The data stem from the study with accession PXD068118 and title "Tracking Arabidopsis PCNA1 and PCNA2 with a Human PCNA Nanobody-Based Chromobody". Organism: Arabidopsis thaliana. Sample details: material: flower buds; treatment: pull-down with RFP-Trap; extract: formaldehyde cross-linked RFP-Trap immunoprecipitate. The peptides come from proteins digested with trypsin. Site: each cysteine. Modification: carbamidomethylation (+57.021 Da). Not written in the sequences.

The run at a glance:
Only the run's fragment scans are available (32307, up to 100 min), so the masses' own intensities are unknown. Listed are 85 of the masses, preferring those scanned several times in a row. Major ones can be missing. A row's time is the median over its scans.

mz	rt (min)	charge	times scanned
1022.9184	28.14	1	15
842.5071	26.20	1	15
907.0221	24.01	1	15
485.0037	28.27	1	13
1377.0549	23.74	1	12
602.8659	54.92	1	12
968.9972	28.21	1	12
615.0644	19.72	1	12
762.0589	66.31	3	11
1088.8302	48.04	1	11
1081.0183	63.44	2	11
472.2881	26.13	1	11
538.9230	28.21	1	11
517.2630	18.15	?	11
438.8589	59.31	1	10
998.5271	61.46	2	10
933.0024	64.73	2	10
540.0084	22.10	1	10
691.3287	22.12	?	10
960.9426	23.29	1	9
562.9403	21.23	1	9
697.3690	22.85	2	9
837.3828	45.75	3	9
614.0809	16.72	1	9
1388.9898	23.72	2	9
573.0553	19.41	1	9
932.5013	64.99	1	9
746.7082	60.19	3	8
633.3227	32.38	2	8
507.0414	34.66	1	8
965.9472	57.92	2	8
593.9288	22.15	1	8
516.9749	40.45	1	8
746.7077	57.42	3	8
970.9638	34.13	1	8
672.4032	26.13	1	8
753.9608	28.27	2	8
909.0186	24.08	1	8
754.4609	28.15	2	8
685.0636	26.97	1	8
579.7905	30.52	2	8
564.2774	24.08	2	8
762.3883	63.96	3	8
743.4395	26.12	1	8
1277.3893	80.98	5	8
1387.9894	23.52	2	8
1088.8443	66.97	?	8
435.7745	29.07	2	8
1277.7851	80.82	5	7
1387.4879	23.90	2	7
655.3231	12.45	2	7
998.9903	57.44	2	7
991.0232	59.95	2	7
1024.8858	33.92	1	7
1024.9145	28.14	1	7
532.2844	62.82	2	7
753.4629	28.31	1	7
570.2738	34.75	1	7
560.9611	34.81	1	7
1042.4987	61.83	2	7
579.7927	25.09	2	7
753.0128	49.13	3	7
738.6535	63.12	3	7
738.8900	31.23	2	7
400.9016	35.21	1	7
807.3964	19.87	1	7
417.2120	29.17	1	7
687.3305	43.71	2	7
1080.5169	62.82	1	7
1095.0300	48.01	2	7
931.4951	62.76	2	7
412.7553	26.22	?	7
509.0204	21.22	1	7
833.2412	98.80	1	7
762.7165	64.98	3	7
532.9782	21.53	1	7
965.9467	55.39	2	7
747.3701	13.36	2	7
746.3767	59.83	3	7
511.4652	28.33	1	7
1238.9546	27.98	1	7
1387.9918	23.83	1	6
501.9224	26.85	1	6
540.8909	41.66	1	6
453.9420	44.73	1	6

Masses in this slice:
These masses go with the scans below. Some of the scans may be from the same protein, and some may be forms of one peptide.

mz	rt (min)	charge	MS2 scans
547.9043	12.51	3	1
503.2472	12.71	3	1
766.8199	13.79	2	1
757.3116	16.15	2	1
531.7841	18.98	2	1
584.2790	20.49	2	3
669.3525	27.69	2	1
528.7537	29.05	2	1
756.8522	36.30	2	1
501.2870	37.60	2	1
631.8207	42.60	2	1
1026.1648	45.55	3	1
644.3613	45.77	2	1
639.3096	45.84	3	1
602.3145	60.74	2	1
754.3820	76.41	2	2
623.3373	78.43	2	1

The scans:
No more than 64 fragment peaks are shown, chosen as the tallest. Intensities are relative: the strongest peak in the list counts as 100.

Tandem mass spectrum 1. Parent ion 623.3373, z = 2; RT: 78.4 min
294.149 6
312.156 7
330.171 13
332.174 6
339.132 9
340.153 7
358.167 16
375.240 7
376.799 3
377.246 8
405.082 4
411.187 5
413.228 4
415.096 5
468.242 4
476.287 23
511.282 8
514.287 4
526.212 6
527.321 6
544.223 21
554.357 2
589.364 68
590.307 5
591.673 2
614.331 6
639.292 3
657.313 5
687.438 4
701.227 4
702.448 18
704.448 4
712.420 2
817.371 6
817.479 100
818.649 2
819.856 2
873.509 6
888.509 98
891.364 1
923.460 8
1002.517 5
Match: (fo)-DTIADIITSIR
Match confidence: 0.60
Also possible: DT(fo)IADIITSIR (prob. 0.05)
The peaks do not settle the modification site.
Annotated peaks for the first candidate: [(817.48, "y7+"), (888.51, "y8+"), (589.36, "y5+"), (476.29, "y4+"), (544.22, "b5+"), (702.45, "y6+"), (358.17, "b3+"), (330.17, "a3+"), (375.24, "y3+"), (340.15, "b3-H2O+"), (614.33, "prec-H2O++"), (526.21, "b5-H2O+"), (657.31, "b6+"), (411.19, "b4-H2O+"), (639.29, "b6-H2O+")]

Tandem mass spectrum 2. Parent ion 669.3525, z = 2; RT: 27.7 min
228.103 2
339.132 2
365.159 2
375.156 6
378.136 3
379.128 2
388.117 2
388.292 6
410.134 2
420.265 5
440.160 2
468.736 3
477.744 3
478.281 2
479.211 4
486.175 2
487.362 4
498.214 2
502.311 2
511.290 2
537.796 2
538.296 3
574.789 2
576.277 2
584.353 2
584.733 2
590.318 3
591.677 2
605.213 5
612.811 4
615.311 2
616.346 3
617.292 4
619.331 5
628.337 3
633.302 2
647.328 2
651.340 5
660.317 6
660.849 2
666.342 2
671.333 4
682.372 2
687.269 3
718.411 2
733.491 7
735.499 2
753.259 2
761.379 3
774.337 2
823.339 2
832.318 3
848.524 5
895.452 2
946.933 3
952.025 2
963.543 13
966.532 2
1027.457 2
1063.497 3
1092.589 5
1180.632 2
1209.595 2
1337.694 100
Match: TGSEN(deam)DFVVLKK
Match confidence: 0.99
Annotated peaks: [(1337.69, "prec+"), (963.54, "y8+"), (733.49, "y6+"), (388.29, "y3+"), (375.16, "b4+"), (848.52, "y7+"), (605.21, "b6+"), (1092.59, "y9+"), (487.36, "y4+"), (1063.50, "b10+"), (538.30, "y9-NH3++"), (590.32, "y10++"), (537.80, "y9-H2O++"), (660.85, "prec-NH3++")]

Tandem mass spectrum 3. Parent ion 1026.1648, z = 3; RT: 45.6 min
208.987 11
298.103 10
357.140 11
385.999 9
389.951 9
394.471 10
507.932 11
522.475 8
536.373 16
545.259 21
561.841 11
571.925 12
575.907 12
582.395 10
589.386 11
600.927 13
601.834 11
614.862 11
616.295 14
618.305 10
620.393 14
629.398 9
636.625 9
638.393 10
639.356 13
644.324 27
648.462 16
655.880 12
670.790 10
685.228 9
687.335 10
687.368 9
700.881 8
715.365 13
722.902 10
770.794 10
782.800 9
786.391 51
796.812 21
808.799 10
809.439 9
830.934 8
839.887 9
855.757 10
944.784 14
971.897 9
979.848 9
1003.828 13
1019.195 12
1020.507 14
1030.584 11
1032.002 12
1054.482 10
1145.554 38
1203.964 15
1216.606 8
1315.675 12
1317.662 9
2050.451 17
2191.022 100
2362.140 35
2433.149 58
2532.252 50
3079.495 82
Match: no peptide assigned

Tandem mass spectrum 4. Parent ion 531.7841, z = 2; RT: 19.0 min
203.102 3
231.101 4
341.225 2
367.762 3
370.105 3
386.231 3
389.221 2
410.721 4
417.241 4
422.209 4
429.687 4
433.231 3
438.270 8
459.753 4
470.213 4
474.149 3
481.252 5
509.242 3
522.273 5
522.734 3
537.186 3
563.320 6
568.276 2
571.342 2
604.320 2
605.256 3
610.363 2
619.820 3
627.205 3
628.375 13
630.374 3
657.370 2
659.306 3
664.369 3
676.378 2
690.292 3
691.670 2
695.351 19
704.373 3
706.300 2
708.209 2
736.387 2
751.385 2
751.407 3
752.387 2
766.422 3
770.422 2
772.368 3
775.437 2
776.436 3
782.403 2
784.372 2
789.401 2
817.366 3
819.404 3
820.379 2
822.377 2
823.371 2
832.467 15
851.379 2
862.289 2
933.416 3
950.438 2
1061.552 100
Match: TEGFN(deam)RLPK
Match confidence: 0.55
Annotated peaks: [(832.47, "y7+"), (628.38, "y5+"), (481.25, "y8++"), (231.10, "b2+"), (203.10, "a2+"), (819.40, "b7+"), (775.44, "y6+")]

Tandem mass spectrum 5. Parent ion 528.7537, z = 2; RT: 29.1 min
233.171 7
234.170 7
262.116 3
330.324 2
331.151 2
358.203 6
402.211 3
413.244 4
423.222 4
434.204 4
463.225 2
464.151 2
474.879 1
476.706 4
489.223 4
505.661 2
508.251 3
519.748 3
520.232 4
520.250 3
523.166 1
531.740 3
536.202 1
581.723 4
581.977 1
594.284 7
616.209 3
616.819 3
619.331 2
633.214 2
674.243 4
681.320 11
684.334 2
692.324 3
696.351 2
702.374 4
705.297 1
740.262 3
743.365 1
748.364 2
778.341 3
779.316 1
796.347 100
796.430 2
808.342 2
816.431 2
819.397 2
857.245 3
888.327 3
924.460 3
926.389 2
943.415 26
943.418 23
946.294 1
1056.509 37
Match: LFN(deam)SGNFEK
Match confidence: 0.99
Annotated peaks: [(796.35, "y7+"), (943.42, "y8+"), (681.32, "y6+"), (594.28, "y5+"), (423.22, "y3+"), (520.23, "b5+"), (778.34, "y7-H2O+"), (520.25, "prec-H2O++ M+1"), (262.12, "internal NF"), (519.75, "prec-H2O++"), (463.23, "b4+"), (926.39, "y8-NH3+"), (779.32, "y7-NH3+")]

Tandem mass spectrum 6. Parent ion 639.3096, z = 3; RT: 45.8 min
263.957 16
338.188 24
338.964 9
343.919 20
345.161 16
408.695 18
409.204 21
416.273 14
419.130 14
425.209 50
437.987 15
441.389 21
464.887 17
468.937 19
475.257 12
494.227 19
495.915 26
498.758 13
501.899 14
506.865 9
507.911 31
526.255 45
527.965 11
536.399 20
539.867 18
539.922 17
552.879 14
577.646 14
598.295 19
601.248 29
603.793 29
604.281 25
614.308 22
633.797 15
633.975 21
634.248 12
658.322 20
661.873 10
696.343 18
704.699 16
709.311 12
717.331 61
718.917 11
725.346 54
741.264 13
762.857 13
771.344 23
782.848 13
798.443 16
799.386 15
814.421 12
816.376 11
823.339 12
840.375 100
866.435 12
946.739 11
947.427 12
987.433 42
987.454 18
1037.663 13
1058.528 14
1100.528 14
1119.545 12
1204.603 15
Match: EKVNN(deam)MVLFDQATYDK
Match confidence: 0.35
Also possible: EKVN(deam)NMVLFDQATYDK (prob. 0.30)
The peaks do not settle the modification site.
Annotated peaks for the first candidate: [(840.38, "y7+"), (717.33, "b6+"), (725.35, "y6+"), (425.21, "y3+"), (526.26, "y4+"), (987.43, "y8+"), (771.34, "y13-H2O++"), (494.23, "y8++"), (408.70, "b7++"), (1058.53, "b9-H2O+"), (1100.53, "y9+"), (475.26, "internal VLFD"), (823.34, "y7-NH3+"), (816.38, "b7+")]

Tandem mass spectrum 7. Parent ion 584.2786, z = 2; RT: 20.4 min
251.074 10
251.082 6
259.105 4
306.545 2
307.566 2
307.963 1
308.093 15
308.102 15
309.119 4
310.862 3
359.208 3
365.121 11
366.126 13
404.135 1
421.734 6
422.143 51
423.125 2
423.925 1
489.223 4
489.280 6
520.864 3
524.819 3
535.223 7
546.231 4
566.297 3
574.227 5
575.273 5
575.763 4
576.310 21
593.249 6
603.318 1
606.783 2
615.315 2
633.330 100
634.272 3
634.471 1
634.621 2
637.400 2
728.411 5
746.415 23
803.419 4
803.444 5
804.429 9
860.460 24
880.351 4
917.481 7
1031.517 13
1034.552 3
Match: CFGGLNTDKR
Match confidence: 0.35
Annotated peaks: [(633.33, "y5+"), (422.14, "b4+"), (860.46, "y8+"), (746.42, "y6+"), (308.10, "b2+"), (365.12, "b3+"), (535.22, "b5+"), (421.73, "y8-H2O++"), (728.41, "y6-H2O+"), (575.27, "prec-H2O++"), (803.44, "y7+"), (575.76, "prec-NH3++"), (615.32, "y5-H2O+"), (404.14, "b4-H2O+")]

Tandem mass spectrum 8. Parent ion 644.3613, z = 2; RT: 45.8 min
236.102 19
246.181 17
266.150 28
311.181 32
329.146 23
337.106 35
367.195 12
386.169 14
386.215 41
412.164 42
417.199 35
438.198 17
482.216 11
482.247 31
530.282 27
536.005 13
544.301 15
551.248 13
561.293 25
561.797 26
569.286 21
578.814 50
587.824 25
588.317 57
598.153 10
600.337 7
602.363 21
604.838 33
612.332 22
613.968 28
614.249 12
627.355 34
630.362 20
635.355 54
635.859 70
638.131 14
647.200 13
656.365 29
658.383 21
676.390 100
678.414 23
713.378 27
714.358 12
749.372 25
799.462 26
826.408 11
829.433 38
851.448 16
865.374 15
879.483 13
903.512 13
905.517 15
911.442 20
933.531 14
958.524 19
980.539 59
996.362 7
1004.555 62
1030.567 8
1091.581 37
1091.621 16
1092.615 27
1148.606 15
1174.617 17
Match: (+26)-IGSTNITESIVK
Match confidence: 0.70
Annotated peaks: [(676.39, "y6+"), (635.86, "prec-H2O++ M+1"), (1004.56, "y9+"), (635.36, "prec-H2O++"), (1091.58, "y10+"), (266.15, "b3-H2O+"), (713.38, "b7+"), (612.33, "b6+"), (658.38, "y6-H2O+"), (911.44, "b9-H2O+"), (246.18, "y2+"), (1148.61, "y11+"), (903.51, "y8+"), (367.20, "b4-H2O+"), (482.22, "b5-NH3+")]

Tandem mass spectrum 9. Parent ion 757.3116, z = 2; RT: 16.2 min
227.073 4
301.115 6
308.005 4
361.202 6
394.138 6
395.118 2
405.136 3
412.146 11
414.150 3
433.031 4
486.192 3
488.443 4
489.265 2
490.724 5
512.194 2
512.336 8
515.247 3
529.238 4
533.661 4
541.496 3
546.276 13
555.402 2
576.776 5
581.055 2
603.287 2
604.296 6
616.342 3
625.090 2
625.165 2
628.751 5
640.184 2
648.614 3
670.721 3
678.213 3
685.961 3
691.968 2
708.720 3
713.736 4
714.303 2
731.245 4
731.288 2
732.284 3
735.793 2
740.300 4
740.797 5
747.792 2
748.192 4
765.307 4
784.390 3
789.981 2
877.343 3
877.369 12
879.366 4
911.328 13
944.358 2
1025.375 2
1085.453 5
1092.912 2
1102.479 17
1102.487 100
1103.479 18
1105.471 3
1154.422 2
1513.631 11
Match: ENGQ(-nh3)PQNCGGQWR
Match confidence: 0.65
Also possible: EN(-nh3)GQPQNCGGQWR (prob. 0.10)
The peaks do not settle the modification site.
Annotated peaks for the first candidate: [(1102.49, "y9+"), (911.33, "b8+"), (546.28, "y4+"), (877.37, "y7+"), (412.15, "b4+"), (1513.63, "prec+"), (361.20, "y2+"), (301.12, "b3+"), (394.14, "b4-H2O+"), (1085.45, "y9-NH3+"), (489.27, "y3+"), (395.12, "b4-NH3+"), (1025.38, "b10+")]

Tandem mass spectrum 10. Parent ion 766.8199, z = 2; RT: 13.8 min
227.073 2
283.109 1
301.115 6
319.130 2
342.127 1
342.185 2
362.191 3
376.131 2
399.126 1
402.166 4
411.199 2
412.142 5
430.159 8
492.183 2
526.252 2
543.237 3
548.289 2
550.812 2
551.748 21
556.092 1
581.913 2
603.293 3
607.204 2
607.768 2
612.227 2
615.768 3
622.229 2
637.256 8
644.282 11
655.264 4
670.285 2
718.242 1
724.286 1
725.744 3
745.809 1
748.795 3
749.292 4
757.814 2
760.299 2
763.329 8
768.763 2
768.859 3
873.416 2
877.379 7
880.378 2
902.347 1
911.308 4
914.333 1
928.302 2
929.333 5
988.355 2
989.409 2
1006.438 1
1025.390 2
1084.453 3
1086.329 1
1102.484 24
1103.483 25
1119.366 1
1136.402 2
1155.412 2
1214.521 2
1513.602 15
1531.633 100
Match: ENGQ(deam)PQNCGGQWR isolated at M+1
Match confidence: 0.65
Annotated peaks: [(1531.63, "prec+"), (1103.48, "y9+ M+1"), (1102.48, "y9+"), (551.75, "y9++"), (430.16, "b4+"), (637.26, "b6-H2O+"), (763.33, "y6+"), (877.38, "y7+"), (301.12, "b3+"), (412.14, "b4-H2O+"), (929.33, "b8+"), (655.26, "b6+"), (603.29, "y5+"), (543.24, "y9-NH3++"), (1025.39, "b10-H2O+"), (757.81, "prec-NH3++"), (1214.52, "y10-NH3+"), (283.11, "b3-H2O+")]

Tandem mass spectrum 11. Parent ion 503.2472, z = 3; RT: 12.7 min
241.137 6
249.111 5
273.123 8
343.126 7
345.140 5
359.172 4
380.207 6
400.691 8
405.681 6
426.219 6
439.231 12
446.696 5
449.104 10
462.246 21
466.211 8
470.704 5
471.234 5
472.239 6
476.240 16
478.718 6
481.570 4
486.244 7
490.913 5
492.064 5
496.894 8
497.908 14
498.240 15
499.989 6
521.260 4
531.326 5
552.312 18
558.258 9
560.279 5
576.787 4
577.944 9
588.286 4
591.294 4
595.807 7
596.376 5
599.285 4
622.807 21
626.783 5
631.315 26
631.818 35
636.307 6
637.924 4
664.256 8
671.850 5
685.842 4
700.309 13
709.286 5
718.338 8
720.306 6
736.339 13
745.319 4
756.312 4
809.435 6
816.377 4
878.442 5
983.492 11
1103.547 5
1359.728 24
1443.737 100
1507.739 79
Match: no peptide assigned

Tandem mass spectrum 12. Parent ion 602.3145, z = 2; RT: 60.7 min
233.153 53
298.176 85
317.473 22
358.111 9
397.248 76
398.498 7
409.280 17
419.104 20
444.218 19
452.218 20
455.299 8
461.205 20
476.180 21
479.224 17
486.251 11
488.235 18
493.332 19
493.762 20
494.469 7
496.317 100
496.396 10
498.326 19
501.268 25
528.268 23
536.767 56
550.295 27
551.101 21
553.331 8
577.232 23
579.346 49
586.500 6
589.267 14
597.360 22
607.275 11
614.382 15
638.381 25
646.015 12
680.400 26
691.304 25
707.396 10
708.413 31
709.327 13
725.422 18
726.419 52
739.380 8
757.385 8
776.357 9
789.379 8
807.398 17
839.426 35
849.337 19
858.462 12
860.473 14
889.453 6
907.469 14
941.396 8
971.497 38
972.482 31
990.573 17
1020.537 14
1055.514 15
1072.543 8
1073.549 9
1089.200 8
Match: SPIVVTQMDTL
Match confidence: 0.99
Annotated peaks: [(496.32, "b5+"), (298.18, "b3+"), (397.25, "b4+"), (233.15, "y2+"), (579.35, "b6-H2O+"), (971.50, "b9+"), (839.43, "b8-NH3+"), (691.30, "y6-NH3+"), (597.36, "b6+"), (461.21, "y4-H2O+"), (725.42, "b7+"), (807.40, "y7+"), (479.22, "y4+"), (1055.51, "b10-NH3+"), (589.27, "y5-H2O+"), (607.28, "y5+"), (707.40, "b7-H2O+"), (1073.55, "b10+ M+1"), (789.38, "y7-H2O+"), (1072.54, "b10+"), (889.45, "y8-NH3+")]

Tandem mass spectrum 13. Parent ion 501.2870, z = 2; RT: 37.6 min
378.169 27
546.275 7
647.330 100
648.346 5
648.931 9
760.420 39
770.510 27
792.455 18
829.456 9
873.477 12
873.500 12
Match: QILKN(deam)EGAK
Match confidence: 0.70
Annotated peaks: [(647.33, "y6+"), (760.42, "y7+"), (873.50, "y8+")]

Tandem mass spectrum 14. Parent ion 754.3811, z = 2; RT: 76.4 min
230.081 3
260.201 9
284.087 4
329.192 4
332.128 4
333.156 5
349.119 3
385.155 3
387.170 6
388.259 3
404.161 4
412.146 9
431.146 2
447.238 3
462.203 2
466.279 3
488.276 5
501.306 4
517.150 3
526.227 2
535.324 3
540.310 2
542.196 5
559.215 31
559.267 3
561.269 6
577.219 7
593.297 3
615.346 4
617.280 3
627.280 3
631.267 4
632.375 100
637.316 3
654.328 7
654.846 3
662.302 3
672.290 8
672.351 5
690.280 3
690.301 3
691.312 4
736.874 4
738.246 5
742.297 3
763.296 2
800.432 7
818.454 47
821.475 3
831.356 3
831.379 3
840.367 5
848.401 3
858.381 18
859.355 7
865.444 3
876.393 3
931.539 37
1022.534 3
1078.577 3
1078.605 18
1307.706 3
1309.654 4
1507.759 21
Match: EAN(deam)NFLWPFQLK
Match confidence: 0.55
Also possible: EANN(deam)FLWPFQLK (prob. 0.40)
The peaks do not settle the modification site.
Annotated peaks for the first candidate: [(632.38, "y5+"), (818.45, "y6+"), (931.54, "y7+"), (559.22, "b5-H2O+"), (1507.76, "prec+"), (858.38, "b7-H2O+"), (1078.61, "y8+"), (412.15, "b4-H2O+"), (260.20, "y2+"), (672.29, "b6-H2O+"), (577.22, "b5+"), (859.36, "b7-NH3+"), (615.35, "y5-NH3+"), (466.28, "y7++"), (876.39, "b7+"), (535.32, "y4+"), (388.26, "y3+"), (447.24, "internal FLW"), (559.27, "internal WPFQ"), (690.30, "b6+")]

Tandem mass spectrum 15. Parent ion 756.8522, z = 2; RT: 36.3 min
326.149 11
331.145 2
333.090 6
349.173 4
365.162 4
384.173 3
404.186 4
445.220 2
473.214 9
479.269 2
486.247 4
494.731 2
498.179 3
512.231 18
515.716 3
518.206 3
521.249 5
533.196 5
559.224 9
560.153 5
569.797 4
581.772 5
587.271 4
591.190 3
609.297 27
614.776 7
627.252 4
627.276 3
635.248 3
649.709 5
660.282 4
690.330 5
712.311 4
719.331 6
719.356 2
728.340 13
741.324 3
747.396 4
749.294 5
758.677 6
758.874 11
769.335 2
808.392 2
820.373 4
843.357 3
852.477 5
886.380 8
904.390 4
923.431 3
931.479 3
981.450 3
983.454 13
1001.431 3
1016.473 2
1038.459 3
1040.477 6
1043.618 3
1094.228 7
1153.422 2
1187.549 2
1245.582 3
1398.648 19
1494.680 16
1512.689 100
Match: unassigned

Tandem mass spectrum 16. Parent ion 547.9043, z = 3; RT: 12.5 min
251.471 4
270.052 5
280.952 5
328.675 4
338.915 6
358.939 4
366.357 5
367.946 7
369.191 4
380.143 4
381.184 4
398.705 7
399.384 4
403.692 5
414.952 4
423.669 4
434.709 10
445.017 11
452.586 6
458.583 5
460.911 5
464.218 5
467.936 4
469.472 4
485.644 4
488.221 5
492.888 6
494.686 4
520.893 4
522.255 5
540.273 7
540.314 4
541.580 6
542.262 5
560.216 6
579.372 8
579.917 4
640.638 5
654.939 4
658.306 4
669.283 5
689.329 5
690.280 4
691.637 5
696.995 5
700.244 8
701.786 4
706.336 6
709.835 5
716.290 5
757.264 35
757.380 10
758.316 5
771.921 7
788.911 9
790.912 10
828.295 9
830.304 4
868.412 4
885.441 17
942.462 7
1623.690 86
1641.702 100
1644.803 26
Match: QLREETGAGMM(ox)DCK
Match confidence: 0.65
Also possible: QLREETGAGM(ox)MDCK (prob. 0.25)
The peaks do not settle the modification site.
Annotated peaks for the first candidate: [(1641.70, "prec+"), (757.26, "y6+"), (885.44, "b8+"), (434.71, "b8-NH3++"), (757.38, "b6+"), (828.30, "y7+"), (700.24, "y5+"), (398.71, "b7-H2O++"), (942.46, "b9+"), (328.68, "b5++"), (868.41, "b8-NH3+")]

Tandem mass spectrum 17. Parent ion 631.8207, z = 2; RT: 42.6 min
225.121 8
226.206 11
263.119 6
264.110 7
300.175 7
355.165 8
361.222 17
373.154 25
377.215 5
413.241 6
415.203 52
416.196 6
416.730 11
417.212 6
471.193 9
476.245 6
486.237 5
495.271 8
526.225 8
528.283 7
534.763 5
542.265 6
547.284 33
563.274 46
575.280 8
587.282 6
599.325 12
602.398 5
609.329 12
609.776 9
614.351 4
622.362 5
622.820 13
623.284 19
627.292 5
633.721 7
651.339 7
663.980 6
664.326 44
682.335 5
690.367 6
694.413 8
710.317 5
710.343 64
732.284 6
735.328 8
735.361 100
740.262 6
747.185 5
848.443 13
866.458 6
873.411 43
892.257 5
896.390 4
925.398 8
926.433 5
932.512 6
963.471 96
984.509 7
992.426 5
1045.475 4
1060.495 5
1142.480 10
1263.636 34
Match: LWDLATGETTR
Match confidence: 0.99
Annotated peaks: [(735.36, "y7+"), (963.47, "y9+"), (415.20, "b3+"), (563.27, "y5+"), (664.33, "y6+"), (622.82, "prec-H2O++"), (848.44, "y8+"), (599.33, "b5+"), (575.28, "y10++"), (528.28, "b4+"), (300.18, "b2+"), (486.24, "internal WDLA"), (377.22, "y3+")]

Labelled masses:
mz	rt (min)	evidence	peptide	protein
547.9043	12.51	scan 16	QLREETGAGMM(ox)DCK (site uncertain)	PETs
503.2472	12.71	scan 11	not assigned	-
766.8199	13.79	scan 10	ENGQ(deam)PQNCGGQWR isolated at M+1 (uncertain)	FLG2 of Homo sapiens, a contaminant, if the peptide is right
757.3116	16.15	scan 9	ENGQ(-nh3)PQNCGGQWR (uncertain)	FLG2 of Homo sapiens, a contaminant, if the peptide is right
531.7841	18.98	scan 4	TEGFN(deam)RLPK (uncertain)	rps2, if the peptide is right
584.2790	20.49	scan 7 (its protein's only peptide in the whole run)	CFGGLNTDKR (only a guess)	GW domain-containing protein (A0A178U819), if the peptide is right (rests on one peptide)
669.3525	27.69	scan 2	TGSEN(deam)DFVVLKK	-
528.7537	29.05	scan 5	LFN(deam)SGNFEK	TGG1
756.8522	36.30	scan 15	not assigned	-
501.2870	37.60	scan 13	QILKN(deam)EGAK (uncertain)	AAC1, if the peptide is right
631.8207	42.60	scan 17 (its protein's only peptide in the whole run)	LWDLATGETTR	RACK1C (rests on one peptide)
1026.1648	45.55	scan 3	not assigned	-
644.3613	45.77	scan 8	(+26)-IGSTNITESIVK (uncertain)	rps8, if the peptide is right
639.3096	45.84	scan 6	EKVNN(deam)MVLFDQATYDK (only a guess)	RPS25E (or a close relative), if the peptide is right
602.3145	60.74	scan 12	SPIVVTQMDTL	SBT1.6
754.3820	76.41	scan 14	EAN(deam)NFLWPFQLK (site uncertain)	RPL7C (or a close relative)
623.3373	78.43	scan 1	(fo)-DTIADIITSIR (uncertain)	rps8, if the peptide is right